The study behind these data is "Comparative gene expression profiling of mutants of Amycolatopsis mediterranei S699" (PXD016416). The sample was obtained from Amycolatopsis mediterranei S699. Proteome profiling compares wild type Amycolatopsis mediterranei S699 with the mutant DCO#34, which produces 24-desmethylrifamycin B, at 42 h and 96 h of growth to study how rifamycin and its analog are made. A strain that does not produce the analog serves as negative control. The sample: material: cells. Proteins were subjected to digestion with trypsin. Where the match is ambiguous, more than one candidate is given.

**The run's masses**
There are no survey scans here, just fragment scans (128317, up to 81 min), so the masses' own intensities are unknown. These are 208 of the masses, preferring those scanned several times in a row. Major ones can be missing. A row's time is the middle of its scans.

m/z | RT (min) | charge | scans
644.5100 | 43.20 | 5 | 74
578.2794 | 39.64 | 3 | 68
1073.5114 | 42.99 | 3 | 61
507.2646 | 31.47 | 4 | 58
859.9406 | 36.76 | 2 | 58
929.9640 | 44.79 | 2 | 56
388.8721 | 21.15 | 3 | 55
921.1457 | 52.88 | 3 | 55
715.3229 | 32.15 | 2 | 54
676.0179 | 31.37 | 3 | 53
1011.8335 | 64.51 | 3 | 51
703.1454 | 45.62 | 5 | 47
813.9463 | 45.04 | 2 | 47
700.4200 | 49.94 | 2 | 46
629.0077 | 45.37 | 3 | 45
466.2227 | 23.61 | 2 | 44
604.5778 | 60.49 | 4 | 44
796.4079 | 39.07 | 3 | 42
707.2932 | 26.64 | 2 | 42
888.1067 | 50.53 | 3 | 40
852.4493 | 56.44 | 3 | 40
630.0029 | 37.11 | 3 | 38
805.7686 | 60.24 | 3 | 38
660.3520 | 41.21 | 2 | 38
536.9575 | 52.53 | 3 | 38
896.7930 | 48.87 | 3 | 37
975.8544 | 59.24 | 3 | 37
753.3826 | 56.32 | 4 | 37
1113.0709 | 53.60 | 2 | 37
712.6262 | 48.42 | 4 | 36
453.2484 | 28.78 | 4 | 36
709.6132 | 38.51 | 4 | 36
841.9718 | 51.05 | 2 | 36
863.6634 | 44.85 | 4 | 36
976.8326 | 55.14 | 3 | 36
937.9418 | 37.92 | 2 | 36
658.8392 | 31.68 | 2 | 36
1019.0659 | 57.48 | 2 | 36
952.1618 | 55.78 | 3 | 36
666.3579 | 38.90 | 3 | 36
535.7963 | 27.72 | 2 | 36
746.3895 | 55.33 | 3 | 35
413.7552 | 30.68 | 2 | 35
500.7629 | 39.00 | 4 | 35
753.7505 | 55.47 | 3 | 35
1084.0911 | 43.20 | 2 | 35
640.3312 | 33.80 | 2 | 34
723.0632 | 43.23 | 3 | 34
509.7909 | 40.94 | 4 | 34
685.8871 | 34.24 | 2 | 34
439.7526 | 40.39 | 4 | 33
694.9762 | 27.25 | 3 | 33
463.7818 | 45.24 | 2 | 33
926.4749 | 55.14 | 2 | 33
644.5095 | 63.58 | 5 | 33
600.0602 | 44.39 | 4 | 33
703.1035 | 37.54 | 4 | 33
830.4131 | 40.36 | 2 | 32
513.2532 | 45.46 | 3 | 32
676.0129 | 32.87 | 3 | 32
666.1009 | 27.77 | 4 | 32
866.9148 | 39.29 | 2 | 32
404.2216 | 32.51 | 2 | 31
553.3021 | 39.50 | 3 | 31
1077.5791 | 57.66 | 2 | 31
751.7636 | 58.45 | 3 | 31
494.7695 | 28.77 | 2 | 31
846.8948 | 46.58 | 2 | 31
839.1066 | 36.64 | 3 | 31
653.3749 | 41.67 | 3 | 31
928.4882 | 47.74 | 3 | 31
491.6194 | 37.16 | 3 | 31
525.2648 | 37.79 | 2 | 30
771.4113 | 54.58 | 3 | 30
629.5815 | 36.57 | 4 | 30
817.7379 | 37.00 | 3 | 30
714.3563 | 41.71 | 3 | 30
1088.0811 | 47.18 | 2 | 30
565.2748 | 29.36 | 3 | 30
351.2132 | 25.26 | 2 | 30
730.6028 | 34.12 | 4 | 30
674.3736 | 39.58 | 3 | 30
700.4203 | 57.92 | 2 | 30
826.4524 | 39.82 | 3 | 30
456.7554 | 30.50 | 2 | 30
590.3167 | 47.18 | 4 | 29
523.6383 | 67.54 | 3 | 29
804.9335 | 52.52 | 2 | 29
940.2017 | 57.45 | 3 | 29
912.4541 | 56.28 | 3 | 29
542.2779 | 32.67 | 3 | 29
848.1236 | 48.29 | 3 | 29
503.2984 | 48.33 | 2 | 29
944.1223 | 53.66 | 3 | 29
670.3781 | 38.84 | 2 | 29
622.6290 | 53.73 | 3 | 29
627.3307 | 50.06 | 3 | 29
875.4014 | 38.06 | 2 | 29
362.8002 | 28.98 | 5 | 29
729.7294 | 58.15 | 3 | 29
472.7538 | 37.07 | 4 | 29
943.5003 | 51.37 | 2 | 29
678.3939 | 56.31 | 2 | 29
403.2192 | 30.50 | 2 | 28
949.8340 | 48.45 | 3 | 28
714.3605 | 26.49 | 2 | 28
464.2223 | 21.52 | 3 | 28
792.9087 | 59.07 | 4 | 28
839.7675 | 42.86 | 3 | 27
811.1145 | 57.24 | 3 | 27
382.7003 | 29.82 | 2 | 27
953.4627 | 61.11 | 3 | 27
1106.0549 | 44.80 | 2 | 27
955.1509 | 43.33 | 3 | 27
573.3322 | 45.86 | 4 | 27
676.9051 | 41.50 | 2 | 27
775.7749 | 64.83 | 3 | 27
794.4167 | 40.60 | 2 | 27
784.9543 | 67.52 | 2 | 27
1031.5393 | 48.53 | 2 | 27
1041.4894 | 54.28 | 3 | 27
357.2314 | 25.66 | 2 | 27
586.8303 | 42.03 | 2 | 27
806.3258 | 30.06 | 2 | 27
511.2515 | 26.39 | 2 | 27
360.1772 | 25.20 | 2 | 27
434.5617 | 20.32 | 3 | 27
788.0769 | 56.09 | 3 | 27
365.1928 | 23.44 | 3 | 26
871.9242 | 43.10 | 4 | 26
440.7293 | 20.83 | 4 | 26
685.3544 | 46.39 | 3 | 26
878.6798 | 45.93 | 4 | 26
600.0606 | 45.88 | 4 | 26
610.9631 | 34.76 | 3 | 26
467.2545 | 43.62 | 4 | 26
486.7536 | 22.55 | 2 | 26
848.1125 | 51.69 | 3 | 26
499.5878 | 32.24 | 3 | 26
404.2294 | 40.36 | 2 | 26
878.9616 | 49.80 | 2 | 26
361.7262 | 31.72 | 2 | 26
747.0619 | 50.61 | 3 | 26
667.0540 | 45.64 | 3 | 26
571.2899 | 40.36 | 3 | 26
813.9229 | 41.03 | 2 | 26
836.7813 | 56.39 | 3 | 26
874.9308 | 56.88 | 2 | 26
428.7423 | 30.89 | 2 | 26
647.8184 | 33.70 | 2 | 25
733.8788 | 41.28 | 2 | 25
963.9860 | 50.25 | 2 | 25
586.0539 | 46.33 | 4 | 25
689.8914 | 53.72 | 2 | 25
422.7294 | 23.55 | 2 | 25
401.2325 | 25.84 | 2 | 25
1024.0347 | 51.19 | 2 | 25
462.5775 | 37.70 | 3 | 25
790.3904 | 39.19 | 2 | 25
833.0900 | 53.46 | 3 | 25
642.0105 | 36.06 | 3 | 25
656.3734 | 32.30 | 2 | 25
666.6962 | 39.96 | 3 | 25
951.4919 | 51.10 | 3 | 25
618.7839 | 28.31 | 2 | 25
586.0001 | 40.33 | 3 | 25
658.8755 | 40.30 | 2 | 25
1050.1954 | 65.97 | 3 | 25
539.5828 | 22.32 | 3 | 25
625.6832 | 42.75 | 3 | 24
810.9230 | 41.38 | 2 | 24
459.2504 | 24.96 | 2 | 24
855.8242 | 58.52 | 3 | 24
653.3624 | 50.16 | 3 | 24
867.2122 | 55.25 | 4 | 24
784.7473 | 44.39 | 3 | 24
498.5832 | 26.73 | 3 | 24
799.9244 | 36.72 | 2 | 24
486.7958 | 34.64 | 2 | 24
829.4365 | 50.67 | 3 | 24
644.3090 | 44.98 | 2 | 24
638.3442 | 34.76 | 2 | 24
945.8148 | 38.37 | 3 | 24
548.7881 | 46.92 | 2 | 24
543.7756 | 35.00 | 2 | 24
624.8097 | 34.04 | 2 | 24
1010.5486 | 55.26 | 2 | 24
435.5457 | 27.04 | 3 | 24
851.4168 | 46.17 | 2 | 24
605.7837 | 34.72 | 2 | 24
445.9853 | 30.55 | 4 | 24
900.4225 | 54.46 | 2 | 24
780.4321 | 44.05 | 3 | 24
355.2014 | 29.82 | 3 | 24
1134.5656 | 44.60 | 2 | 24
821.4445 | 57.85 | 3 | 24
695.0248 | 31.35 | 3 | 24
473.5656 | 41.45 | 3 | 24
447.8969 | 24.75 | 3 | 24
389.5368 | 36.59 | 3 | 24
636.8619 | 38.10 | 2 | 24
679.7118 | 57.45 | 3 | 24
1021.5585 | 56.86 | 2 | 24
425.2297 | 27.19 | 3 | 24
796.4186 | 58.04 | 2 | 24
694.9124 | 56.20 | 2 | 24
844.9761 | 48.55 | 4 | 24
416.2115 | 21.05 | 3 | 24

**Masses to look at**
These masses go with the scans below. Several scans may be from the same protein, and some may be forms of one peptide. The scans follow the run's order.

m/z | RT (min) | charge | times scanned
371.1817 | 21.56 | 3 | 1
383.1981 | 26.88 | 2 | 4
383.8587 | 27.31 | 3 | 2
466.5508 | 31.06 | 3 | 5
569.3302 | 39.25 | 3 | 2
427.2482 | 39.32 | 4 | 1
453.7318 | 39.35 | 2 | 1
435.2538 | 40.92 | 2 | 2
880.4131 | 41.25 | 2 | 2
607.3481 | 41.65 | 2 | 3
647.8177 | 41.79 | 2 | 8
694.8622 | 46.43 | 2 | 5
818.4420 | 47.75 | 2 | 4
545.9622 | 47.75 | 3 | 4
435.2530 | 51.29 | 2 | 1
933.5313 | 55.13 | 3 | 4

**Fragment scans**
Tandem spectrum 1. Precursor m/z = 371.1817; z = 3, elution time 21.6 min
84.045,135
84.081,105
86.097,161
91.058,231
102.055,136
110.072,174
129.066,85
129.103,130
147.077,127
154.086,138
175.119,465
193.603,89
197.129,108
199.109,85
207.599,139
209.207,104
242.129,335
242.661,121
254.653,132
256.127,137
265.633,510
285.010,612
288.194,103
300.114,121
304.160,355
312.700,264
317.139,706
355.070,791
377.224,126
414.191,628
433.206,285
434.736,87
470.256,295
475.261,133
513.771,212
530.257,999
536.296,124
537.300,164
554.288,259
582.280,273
Fragment annotation: 175.119 = y1, 304.160 = y2, 433.206 = y3, 530.257 = y4, 265.633 = y4 2+, 317.139 = b2, 414.191 = b3, 207.599 = b3 2+, 256.127 = b4 2+, 582.280 = b5, 300.114 = b2-NH3, 554.288 = a5, 84.045 = immonium E-H2O, 102.055 = immonium E
Leading candidate: C(+57.02)RPPAPEER, 99%
From: Phosphohexomutase (RAM_08095, A0A9R0U6Y3)

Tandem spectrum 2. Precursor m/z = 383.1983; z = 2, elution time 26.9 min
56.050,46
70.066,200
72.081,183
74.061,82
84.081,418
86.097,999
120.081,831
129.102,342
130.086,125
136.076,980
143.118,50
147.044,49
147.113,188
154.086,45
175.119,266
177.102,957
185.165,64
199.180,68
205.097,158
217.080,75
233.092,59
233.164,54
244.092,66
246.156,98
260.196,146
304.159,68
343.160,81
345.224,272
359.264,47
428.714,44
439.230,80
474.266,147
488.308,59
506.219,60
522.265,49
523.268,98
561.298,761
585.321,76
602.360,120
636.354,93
Fragment annotation: 175.119 = y1, 246.156 = y2, 345.224 = y3, 474.266 = y4, 561.298 = y5, 205.097 = b2, 177.102 = a2, 217.080 = int. SE, 72.081 = immonium V, 120.081 = immonium F
Leading candidate: GFSEVAR, 99%
From: phosphoserine phosphatase (RAM_39705, A0A9R0UD34)

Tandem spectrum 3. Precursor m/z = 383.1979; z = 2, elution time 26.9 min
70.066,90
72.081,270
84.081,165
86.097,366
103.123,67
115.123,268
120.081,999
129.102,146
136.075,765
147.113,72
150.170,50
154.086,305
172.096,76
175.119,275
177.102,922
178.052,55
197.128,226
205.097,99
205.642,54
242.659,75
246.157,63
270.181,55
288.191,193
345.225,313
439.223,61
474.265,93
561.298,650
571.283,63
Same precursor as scan 2 and at about the same time. The peaks in common include that scan's b2, y1, y2, y3, y4 and y5.
Fragment annotation: 175.119 = y1, 246.157 = y2, 345.225 = y3, 474.265 = y4, 561.298 = y5, 205.097 = b2, 177.102 = a2, 72.081 = immonium V, 120.081 = immonium F
Leading candidate: GFSEVAR, 99%
From: phosphoserine phosphatase (RAM_39705, A0A9R0UD34)

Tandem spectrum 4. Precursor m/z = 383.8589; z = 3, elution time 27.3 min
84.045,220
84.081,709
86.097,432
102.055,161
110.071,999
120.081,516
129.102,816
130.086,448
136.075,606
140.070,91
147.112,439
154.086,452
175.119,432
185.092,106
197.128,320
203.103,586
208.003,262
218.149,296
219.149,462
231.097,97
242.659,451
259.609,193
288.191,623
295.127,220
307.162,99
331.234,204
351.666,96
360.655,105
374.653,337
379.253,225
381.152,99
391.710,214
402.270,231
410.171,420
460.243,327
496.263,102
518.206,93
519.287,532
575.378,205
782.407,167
Fragment annotation: 147.112 = y1, 218.149 = y2, 331.234 = y3, 402.270 = y4, 782.407 = y8, 391.710 = y8 2+, 460.243 = y9 2+, 307.162 = y9 3+, 231.097 = b2, 374.653 = b7 2+, 410.171 = b8 2+, 129.102 = y1-H2O, 130.086 = y1-NH3, 203.103 = a2, 381.152 = int. EHGG, 84.045 = immonium E-H2O, 84.081 = immonium K-NH3, 86.097 = immonium L/I, 102.055 = immonium E, 110.071 = immonium H
Leading candidate: TEHGGEHALAK, 99%
From: Phosphohexomutase (RAM_08095, A0A9R0U6Y3)

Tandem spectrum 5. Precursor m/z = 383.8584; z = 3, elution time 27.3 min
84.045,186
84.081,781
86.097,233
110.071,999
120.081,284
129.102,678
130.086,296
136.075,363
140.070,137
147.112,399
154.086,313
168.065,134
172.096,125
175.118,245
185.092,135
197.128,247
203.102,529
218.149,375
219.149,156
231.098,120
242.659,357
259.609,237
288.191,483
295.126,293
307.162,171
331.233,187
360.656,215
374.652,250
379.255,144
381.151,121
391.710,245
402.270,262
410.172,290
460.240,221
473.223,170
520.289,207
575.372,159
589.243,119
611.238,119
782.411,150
The same precursor as scan 4 and at about the same time. The peaks in common include scan 4's y1, y2, y3, y4, y8, y8 2+, y9 2+ and y9 3+.
Fragment annotation: 147.112 = y1, 218.149 = y2, 331.233 = y3, 402.270 = y4, 782.411 = y8, 391.710 = y8 2+, 460.240 = y9 2+, 307.162 = y9 3+, 231.098 = b2, 611.238 = b6, 374.652 = b7 2+, 410.172 = b8 2+, 129.102 = y1-H2O, 130.086 = y1-NH3, 203.102 = a2, 381.151 = int. EHGG, 84.045 = immonium E-H2O, 84.081 = immonium K-NH3, 86.097 = immonium L/I, 110.071 = immonium H
Leading candidate: TEHGGEHALAK, 99%
From: Phosphohexomutase (RAM_08095, A0A9R0U6Y3)

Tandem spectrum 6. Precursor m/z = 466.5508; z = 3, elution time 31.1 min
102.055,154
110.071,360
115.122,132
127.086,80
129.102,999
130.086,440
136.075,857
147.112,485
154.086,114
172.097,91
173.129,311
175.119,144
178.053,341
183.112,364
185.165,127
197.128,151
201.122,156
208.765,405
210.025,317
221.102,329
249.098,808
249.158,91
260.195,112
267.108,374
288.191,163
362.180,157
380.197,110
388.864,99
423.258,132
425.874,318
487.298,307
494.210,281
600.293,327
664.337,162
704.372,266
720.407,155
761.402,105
Fragment annotation: nothing assigned
Leading candidate: unassigned

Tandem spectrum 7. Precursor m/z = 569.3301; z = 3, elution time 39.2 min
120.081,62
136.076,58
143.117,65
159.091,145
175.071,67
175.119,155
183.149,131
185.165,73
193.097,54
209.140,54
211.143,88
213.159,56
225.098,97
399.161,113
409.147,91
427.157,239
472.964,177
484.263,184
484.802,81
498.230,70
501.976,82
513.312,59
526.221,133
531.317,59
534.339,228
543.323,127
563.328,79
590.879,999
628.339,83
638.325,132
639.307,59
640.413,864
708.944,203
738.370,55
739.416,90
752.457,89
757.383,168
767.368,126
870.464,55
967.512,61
Fragment annotation: 175.119 = y1, 543.323 = y5, 484.802 = y9 2+, 534.339 = y10 2+, 590.879 = y11 2+, 640.413 = y12 2+, 708.944 = y13 2+, 472.964 = y13 3+, 752.457 = y14 2+, 501.976 = y14 3+, 427.157 = b4, 526.221 = b5, 639.307 = b6, 738.370 = b7, 739.416 = y7-NH3, 409.147 = b4-H2O, 175.071 = a2, 399.161 = a4, 498.230 = a5, 563.328 = prec-H2O 3+, 185.165 = int. VL-CO, 213.159 = int. VL, 225.098 = int. SH
Leading candidate: DSSHVLVVLGRPVTAR, 99%
From: phosphoserine phosphatase (RAM_39705, A0A9R0UD34)
Likely interfering peptide: GLPLEDVAPAR (2+, m/z 569.32): 513.312 = y5, 628.339 = y6, 757.383 = y7, 870.464 = y8, 967.512 = y9

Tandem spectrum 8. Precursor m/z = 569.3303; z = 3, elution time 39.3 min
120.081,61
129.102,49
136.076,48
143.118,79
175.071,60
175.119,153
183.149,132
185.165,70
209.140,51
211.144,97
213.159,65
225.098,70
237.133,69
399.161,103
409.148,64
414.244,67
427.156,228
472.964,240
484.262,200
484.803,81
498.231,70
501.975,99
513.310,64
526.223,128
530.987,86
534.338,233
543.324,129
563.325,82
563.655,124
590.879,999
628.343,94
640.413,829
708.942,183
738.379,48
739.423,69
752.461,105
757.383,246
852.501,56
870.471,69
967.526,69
The same precursor as scan 7 and at about the same time. Recurring here: scan 7's y9 2+, y10 2+, y11 2+, y12 2+, y13 2+, y13 3+, y14 2+ and y14 3+.
Fragment annotation: 175.119 = y1, 543.324 = y5, 484.803 = y9 2+, 534.338 = y10 2+, 590.879 = y11 2+, 640.413 = y12 2+, 708.942 = y13 2+, 472.964 = y13 3+, 752.461 = y14 2+, 501.975 = y14 3+, 530.987 = y15 3+, 427.156 = b4, 526.223 = b5, 738.379 = b7, 739.423 = y7-NH3, 852.501 = y8-NH3, 409.148 = b4-H2O, 175.071 = a2, 399.161 = a4, 498.231 = a5, 563.325 = prec-H2O 3+, 563.655 = prec-NH3 3+, 185.165 = int. VL-CO, 209.140 = int. HV-CO, 213.159 = int. VL, 225.098 = int. SH, 237.133 = int. HV
Leading candidate: DSSHVLVVLGRPVTAR, 99%
From: phosphoserine phosphatase (RAM_39705, A0A9R0UD34)
Likely interfering peptide: GLPLEDVAPAR (2+, m/z 569.32): 414.244 = y4, 513.310 = y5, 628.343 = y6, 757.383 = y7, 870.471 = y8

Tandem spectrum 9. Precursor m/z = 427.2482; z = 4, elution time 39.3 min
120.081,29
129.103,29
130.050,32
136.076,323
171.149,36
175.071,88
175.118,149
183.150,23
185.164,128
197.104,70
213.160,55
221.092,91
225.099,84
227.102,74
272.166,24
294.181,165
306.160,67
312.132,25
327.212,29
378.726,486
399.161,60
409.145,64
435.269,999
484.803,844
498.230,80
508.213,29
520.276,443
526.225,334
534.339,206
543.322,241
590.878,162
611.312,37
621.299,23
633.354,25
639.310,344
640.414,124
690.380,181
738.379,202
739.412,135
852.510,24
The same neutral mass as scan 7, in a different charge state and at about the same time. Shared peaks include that scan's b6, b7, y1, y5, y9 2+, y10 2+, y11 2+ and y12 2+.
Fragment annotation: 175.118 = y1, 543.322 = y5, 272.166 = y5 2+, 378.726 = y7 2+, 435.269 = y8 2+, 484.803 = y9 2+, 534.339 = y10 2+, 590.878 = y11 2+, 640.414 = y12 2+, 526.225 = b5, 639.310 = b6, 738.379 = b7, 852.510 = y8-NH3, 409.145 = b4-H2O, 508.213 = b5-H2O, 621.299 = b6-H2O, 175.071 = a2, 498.230 = a5, 611.312 = a6, 185.164 = int. VL-CO, 197.104 = int. SH-CO, 213.160 = int. VL, 225.099 = int. SH, 312.132 = int. SSH, 327.212 = int. LGR
Leading candidate: DSSHVLVVLGRPVTAR, 99%
From: phosphoserine phosphatase (RAM_39705, A0A9R0UD34)

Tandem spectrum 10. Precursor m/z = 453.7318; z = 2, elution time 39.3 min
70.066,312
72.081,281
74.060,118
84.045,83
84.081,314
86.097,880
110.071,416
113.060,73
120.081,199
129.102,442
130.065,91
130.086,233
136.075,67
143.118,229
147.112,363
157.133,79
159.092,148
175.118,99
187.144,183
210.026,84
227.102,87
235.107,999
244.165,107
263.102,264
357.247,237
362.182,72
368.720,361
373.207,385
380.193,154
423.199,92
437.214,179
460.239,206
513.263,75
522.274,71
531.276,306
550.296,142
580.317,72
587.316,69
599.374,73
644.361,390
Fragment annotation: 147.112 = y1, 373.207 = y3, 460.239 = y4, 531.276 = y5, 644.361 = y6, 263.102 = b2, 129.102 = y1-H2O, 130.086 = y1-NH3, 513.263 = y5-H2O, 235.107 = a2, 227.102 = int. PE, 70.066 = immonium P, 84.045 = immonium E-H2O, 84.081 = immonium K-NH3, 86.097 = immonium L/I, 120.081 = immonium F
Leading candidate: DFLASPEK, 99%
From: Phosphohexomutase (RAM_08095, A0A9R0U6Y3)
Likely interfering peptide: GIHEIPLK (2+, m/z 453.77): 357.247 = y3, 437.214 = b4, 550.296 = b5, 599.374 = y5

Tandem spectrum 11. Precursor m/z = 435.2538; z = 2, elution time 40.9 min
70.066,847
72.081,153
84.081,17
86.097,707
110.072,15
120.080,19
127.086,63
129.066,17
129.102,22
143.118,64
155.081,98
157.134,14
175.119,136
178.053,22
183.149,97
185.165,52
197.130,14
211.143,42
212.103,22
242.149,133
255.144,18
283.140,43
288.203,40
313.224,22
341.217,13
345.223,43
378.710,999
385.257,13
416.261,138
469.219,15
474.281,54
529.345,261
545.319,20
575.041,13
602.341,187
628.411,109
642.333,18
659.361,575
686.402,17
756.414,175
Fragment annotation: 175.119 = y1, 288.203 = y2, 474.281 = y3, 545.319 = y4, 602.341 = y5, 659.361 = y6, 756.414 = y7, 378.710 = y7 2+, 211.143 = b2, 642.333 = y6-NH3, 183.149 = a2, 127.086 = int. PG-CO, 155.081 = int. PG, 212.103 = int. PGG, 283.140 = int. PGGA, 469.219 = int. PGGAW, 70.066 = immonium P, 86.097 = immonium L/I
Leading candidate: LPGGAWLR, 99%
From: Phosphohexomutase (RAM_08095, A0A9R0U6Y3)
Likely interfering peptide: AGLVIAGLR (2+, m/z 435.28): 129.066 = b2, 242.149 = b3, 341.217 = b4, 345.223 = y3, 416.261 = y4, 529.345 = y5, 628.411 = y6

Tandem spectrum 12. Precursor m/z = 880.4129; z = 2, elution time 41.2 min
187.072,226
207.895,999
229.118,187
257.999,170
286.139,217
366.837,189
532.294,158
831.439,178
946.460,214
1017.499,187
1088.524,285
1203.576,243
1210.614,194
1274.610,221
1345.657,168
Fragment annotation: 532.294 = y4, 831.439 = y7, 946.460 = y8, 1017.499 = y9, 1088.524 = y10, 1203.576 = y11, 1274.610 = y12, 1345.657 = y13, 187.072 = b2, 286.139 = b3, 1210.614 = y12-CH4SO, 229.118 = int. EV
Leading candidate: GEVEAADAADGLELM(+15.99)RP, 99%
From: phosphoserine phosphatase (RAM_39705, A0A9R0UD34)

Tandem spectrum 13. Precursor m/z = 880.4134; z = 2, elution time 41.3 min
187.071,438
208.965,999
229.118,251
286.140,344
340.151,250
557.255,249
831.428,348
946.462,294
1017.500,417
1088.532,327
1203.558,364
Same precursor as scan 12 and at about the same time. Shared peaks include that scan's b2, b3, y7, y8, y9, y10 and y11.
Fragment annotation: 831.428 = y7, 946.462 = y8, 1017.500 = y9, 1088.532 = y10, 1203.558 = y11, 187.071 = b2, 286.140 = b3, 557.255 = b6, 229.118 = int. EV
Leading candidate: GEVEAADAADGLELM(+15.99)RP, 90%
From: phosphoserine phosphatase (RAM_39705, A0A9R0UD34)

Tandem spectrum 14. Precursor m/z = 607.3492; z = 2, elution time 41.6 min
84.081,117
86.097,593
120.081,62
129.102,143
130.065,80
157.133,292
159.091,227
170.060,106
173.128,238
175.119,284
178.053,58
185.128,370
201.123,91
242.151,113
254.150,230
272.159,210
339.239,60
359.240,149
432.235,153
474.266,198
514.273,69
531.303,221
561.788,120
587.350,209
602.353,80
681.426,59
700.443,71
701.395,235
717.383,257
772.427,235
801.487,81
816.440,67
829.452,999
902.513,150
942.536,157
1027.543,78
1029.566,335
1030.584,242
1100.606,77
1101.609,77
Fragment annotation: 175.119 = y1, 359.240 = y3, 474.266 = y4, 587.350 = y5, 701.395 = y6, 772.427 = y7, 829.452 = y8, 942.536 = y9, 1029.566 = y10, 1100.606 = y11, 185.128 = b2, 272.159 = b3, 254.150 = b3-H2O, 157.133 = a2, 173.128 = int. SL-CO, 201.123 = int. SL, 242.151 = int. LGA, 86.097 = immonium L/I, 1101.609 = y11 isotope
Leading candidate: LASLGANIDAIR, 99%
From: phosphoserine phosphatase (RAM_39705, A0A9R0UD34)

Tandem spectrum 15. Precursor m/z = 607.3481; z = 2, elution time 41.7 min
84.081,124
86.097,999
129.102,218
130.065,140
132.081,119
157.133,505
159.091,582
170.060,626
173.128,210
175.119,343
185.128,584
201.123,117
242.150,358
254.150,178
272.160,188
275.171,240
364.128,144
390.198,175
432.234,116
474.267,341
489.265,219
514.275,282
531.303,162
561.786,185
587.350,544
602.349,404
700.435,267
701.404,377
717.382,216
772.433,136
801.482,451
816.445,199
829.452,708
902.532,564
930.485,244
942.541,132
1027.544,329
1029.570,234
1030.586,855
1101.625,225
The same precursor as scan 14 and at about the same time. Recurring here: that scan's b3, y1, y4, y5, y7, y8, y9 and y10.
Fragment annotation: 175.119 = y1, 474.267 = y4, 587.350 = y5, 772.433 = y7, 829.452 = y8, 942.541 = y9, 1029.570 = y10, 185.128 = b2, 272.160 = b3, 254.150 = b3-H2O, 157.133 = a2, 173.128 = int. SL-CO, 201.123 = int. SL, 242.150 = int. LGA, 86.097 = immonium L/I
Leading candidate: LASLGANIDAIR, 99%
From: phosphoserine phosphatase (RAM_39705, A0A9R0UD34)
Likely interfering peptide: WPNDVLVDGAK (2+, m/z 607.32): 275.171 = y3, 390.198 = y4, 489.265 = y5, 602.349 = y6, 816.445 = y8, 930.485 = y9, 1027.544 = y10

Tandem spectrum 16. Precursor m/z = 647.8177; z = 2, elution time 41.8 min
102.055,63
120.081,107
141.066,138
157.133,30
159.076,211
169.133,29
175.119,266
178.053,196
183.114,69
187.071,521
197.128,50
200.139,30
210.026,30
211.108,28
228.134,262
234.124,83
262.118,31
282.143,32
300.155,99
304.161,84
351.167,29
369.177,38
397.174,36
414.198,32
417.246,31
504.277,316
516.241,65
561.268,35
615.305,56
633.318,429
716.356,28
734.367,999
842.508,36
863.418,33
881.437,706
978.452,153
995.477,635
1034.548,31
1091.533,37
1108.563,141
Fragment annotation: 175.119 = y1, 304.161 = y2, 417.246 = y3, 504.277 = y4, 633.318 = y5, 734.367 = y6, 881.437 = y7, 995.477 = y8, 1108.563 = y9, 187.071 = b2, 300.155 = b3, 414.198 = b4, 561.268 = b5, 615.305 = y5-H2O, 716.356 = y6-H2O, 863.418 = y7-H2O, 978.452 = y8-NH3, 1091.533 = y9-NH3, 282.143 = b3-H2O, 397.174 = b4-NH3, 159.076 = a2, 200.139 = int. LN-CO, 228.134 = int. LN, 234.124 = int. NF-CO, 262.118 = int. NF, 102.055 = immonium E, 120.081 = immonium F
Leading candidate: GELNFTESLER, 99%
From: phosphoserine phosphatase (RAM_39705, A0A9R0UD34)

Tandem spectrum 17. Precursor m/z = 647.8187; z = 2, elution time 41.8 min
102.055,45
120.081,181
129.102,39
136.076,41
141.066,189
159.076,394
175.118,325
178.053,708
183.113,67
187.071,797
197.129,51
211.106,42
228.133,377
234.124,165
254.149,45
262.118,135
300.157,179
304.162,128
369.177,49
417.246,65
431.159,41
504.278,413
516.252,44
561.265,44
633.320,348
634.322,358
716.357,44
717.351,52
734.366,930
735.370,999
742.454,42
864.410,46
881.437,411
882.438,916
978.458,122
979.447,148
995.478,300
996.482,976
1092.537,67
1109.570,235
The same precursor as scan 16 and at about the same time. Shared peaks include scan 16's y1, y2, y3, y4, y5, y6, y7 and y8.
Fragment annotation: 175.118 = y1, 304.162 = y2, 417.246 = y3, 504.278 = y4, 633.320 = y5, 734.366 = y6, 881.437 = y7, 995.478 = y8, 187.071 = b2, 300.157 = b3, 561.265 = b5, 716.357 = y6-H2O, 864.410 = y7-NH3, 978.458 = y8-NH3, 159.076 = a2, 228.133 = int. LN, 234.124 = int. NF-CO, 262.118 = int. NF, 102.055 = immonium E, 120.081 = immonium F
Leading candidate: GELNFTESLER, 99%
From: phosphoserine phosphatase (RAM_39705, A0A9R0UD34)

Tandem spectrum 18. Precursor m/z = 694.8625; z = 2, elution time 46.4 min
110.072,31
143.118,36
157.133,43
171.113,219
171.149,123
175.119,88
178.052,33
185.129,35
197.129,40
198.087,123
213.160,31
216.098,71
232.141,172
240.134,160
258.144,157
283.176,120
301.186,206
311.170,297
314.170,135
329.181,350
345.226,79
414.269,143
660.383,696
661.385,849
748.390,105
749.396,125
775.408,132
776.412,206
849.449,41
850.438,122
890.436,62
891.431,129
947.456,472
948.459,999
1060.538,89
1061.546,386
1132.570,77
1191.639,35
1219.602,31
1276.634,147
Fragment annotation: 175.119 = y1, 232.141 = y2, 345.226 = y3, 660.383 = y6, 775.408 = y7, 890.436 = y8, 947.456 = y9, 1060.538 = y10, 171.113 = b2, 258.144 = b3, 329.181 = b4, 240.134 = b3-H2O, 311.170 = b4-H2O, 143.118 = a2, 301.186 = a4, 157.133 = int. AI-CO, 185.129 = int. AI, 198.087 = int. GSA-H2O, 216.098 = int. GSA
Leading candidate: IGSAIGDDPFALGR, 99%
From: phosphoserine phosphatase (RAM_39705, A0A9R0UD34)

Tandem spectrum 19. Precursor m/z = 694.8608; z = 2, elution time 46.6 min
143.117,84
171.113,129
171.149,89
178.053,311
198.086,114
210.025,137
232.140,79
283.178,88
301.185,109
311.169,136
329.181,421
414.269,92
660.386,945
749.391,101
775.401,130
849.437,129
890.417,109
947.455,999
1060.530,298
The same precursor as scan 18 and at about the same time. The peaks in common include that scan's b2, b4, y2, y6, y7, y9 and y10.
Fragment annotation: 232.140 = y2, 660.386 = y6, 775.401 = y7, 947.455 = y9, 1060.530 = y10, 171.113 = b2, 329.181 = b4, 311.169 = b4-H2O, 143.117 = a2, 301.185 = a4
Leading candidate: IGSAIGDDPFALGR, 90%
From: phosphoserine phosphatase (RAM_39705, A0A9R0UD34)

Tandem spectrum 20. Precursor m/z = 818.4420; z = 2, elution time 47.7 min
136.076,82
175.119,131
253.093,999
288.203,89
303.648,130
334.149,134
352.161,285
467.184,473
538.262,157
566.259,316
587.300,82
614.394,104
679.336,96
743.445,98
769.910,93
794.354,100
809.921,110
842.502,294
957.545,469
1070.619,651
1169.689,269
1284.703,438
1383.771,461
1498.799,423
Fragment annotation: 175.119 = y1, 288.203 = y2, 614.394 = y5, 743.445 = y6, 842.502 = y7, 957.545 = y8, 1070.619 = y9, 1169.689 = y10, 1284.703 = y11, 1383.771 = y12, 1498.799 = y13, 253.093 = b2, 352.161 = b3, 467.184 = b4, 566.259 = b5, 679.336 = b6, 794.354 = b7, 334.149 = b3-H2O, 538.262 = a5, 809.921 = prec-NH3 2+
Leading candidate: HDVDVLDVEQVVIR, 99%
From: phosphoserine phosphatase (RAM_39705, A0A9R0UD34)

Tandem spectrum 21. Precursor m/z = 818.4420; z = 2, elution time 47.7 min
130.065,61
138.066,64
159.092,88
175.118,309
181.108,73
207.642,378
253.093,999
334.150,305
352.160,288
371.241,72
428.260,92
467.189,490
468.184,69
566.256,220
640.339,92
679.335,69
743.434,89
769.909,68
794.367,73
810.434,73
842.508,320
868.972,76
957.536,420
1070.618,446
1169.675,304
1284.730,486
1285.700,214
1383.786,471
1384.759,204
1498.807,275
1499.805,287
The same precursor as scan 20 and at about the same time. Recurring here: scan 20's y1, y6, y7, y8, y9, y10, y12 and y13.
Fragment annotation: 175.118 = y1, 743.434 = y6, 842.508 = y7, 957.536 = y8, 1070.618 = y9, 1169.675 = y10, 1383.786 = y12, 1498.807 = y13, 253.093 = b2, 352.160 = b3, 467.189 = b4, 566.256 = b5, 679.335 = b6, 794.367 = b7, 334.150 = b3-H2O, 1499.805 = y13 isotope
Leading candidate: HDVDVLDVEQVVIR, 99%
From: phosphoserine phosphatase (RAM_39705, A0A9R0UD34)

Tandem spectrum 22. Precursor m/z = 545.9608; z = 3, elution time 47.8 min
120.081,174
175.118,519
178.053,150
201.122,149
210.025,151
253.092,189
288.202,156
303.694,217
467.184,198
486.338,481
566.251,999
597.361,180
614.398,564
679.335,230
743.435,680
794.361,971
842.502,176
The same neutral mass as scan 20, at another charge and at about the same time. The peaks in common include that scan's b5, b6, b7, y1, y2, y5, y6 and y7.
Fragment annotation: 175.118 = y1, 288.202 = y2, 486.338 = y4, 614.398 = y5, 743.435 = y6, 842.502 = y7, 253.092 = b2, 467.184 = b4, 566.251 = b5, 679.335 = b6, 794.361 = b7, 597.361 = y5-NH3
Leading candidate: HDVDVLDVEQVVIR, 99%
From: phosphoserine phosphatase (RAM_39705, A0A9R0UD34)

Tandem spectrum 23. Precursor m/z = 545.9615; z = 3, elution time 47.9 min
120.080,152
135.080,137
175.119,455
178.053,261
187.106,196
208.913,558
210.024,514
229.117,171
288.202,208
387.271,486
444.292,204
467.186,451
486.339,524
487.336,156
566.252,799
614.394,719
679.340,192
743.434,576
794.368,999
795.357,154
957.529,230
Same precursor as scan 22 and at about the same time. Shared peaks include that scan's b5, b6, b7, y1, y2, y4, y5 and y6.
Fragment annotation: 175.119 = y1, 288.202 = y2, 387.271 = y3, 486.339 = y4, 614.394 = y5, 743.434 = y6, 957.529 = y8, 467.186 = b4, 566.252 = b5, 679.340 = b6, 794.368 = b7, 229.117 = int. LD
Leading candidate: HDVDVLDVEQVVIR, 99%
From: phosphoserine phosphatase (RAM_39705, A0A9R0UD34)

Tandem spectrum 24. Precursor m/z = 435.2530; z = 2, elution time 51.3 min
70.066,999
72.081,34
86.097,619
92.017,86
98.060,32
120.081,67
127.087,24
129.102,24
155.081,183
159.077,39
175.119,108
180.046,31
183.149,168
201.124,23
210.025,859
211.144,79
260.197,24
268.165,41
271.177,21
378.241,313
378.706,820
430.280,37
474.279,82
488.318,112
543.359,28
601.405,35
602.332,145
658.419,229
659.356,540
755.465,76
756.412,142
Same precursor as scan 11, but 10 min later. Recurring here: that scan's b2, y1, y3, y5, y6, y7 and y7 2+.
Fragment annotation: 175.119 = y1, 474.279 = y3, 602.332 = y5, 659.356 = y6, 756.412 = y7, 378.706 = y7 2+, 211.144 = b2, 268.165 = b3, 271.177 = y2-NH3, 183.149 = a2, 127.087 = int. PG-CO, 155.081 = int. PG, 70.066 = immonium P, 86.097 = immonium L/I
Leading candidate: LPGGAWLR, 99%
From: Phosphohexomutase (RAM_08095, A0A9R0U6Y3)

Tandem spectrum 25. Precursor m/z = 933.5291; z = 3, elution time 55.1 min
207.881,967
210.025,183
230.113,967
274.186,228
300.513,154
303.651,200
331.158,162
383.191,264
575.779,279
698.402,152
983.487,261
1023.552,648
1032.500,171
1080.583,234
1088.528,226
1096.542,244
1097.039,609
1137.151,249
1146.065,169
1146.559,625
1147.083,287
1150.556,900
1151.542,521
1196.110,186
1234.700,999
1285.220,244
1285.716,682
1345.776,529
Fragment annotation: 1345.776 = y13, 1023.552 = y20 2+, 1234.700 = y24 2+, 1285.220 = y25 2+, 230.113 = b2, 331.158 = b3, 1285.716 = y25 2+ isotope
Leading candidate: TQTPVLITTTGPDKPGVSSVLFAVLTR, 60% / something unlisted, 40%
From: phosphoserine phosphatase (RAM_39705, A0A9R0UD34), if the peptide is right

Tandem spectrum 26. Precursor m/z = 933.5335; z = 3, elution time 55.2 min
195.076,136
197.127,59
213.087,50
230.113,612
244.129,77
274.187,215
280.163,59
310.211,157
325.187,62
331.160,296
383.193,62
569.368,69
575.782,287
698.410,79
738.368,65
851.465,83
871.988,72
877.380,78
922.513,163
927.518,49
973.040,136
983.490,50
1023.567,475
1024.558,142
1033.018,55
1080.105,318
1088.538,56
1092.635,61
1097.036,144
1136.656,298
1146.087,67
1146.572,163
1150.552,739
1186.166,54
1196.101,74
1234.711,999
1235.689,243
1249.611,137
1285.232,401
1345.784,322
Fragment annotation: 1092.635 = y10, 1345.784 = y13, 871.988 = y17 2+, 922.513 = y18 2+, 973.040 = y19 2+, 1023.567 = y20 2+, 1080.105 = y21 2+, 1136.656 = y22 2+, 1186.166 = y23 2+, 1234.711 = y24 2+, 1285.232 = y25 2+, 230.113 = b2, 331.160 = b3, 213.087 = b2-NH3, 927.518 = prec-H2O 3+, 197.127 = int. PV, 244.129 = int. DK, 310.211 = int. PVL
Leading candidate: TQTPVLITTTGPDKPGVSSVLFAVLTR, 90%
From: phosphoserine phosphatase (RAM_39705, A0A9R0UD34)

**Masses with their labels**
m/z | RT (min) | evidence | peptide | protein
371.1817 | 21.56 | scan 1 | C(+57.02)RPPAPEER | Phosphohexomutase (A0A9R0U6Y3)
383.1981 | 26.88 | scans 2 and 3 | GFSEVAR | phosphoserine phosphatase (A0A9R0UD34)
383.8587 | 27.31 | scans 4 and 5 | TEHGGEHALAK | Phosphohexomutase (A0A9R0U6Y3)
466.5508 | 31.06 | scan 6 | unknown | -
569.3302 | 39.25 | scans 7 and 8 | DSSHVLVVLGRPVTAR | phosphoserine phosphatase (A0A9R0UD34)
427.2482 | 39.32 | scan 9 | DSSHVLVVLGRPVTAR | phosphoserine phosphatase (A0A9R0UD34)
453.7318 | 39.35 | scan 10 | DFLASPEK | Phosphohexomutase (A0A9R0U6Y3)
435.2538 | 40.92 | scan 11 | LPGGAWLR | Phosphohexomutase (A0A9R0U6Y3)
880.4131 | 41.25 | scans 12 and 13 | GEVEAADAADGLELM(+15.99)RP | phosphoserine phosphatase (A0A9R0UD34)
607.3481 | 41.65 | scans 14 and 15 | LASLGANIDAIR | phosphoserine phosphatase (A0A9R0UD34)
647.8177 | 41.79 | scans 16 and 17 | GELNFTESLER | phosphoserine phosphatase (A0A9R0UD34)
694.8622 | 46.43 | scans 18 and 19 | IGSAIGDDPFALGR | phosphoserine phosphatase (A0A9R0UD34)
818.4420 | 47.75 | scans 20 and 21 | HDVDVLDVEQVVIR | phosphoserine phosphatase (A0A9R0UD34)
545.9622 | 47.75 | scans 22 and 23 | HDVDVLDVEQVVIR | phosphoserine phosphatase (A0A9R0UD34)
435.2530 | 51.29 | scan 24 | LPGGAWLR | Phosphohexomutase (A0A9R0U6Y3)
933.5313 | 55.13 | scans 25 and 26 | TQTPVLITTTGPDKPGVSSVLFAVLTR | phosphoserine phosphatase (A0A9R0UD34)

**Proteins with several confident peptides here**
- Scans 1, 4, 5, 10, 11 and 24: 4 peptides of Phosphohexomutase (RAM_08095, A0A9R0U6Y3). These scans cover residues 58-65, 211-218, 301-311 and 335-343 of its 345 residues.
- Scans 2, 3, 7, 8, 9, 12, 13, 14, 15, 16, 17, 18, 19, 20, 21, 22, 23 and 26: 8 peptides of phosphoserine phosphatase (RAM_39705, A0A9R0UD34). These scans cover residues 2-42, 79-92, 94-116, 118-129, 223-233 and 393-409 of its 409 residues. Scan 25 may belong here too.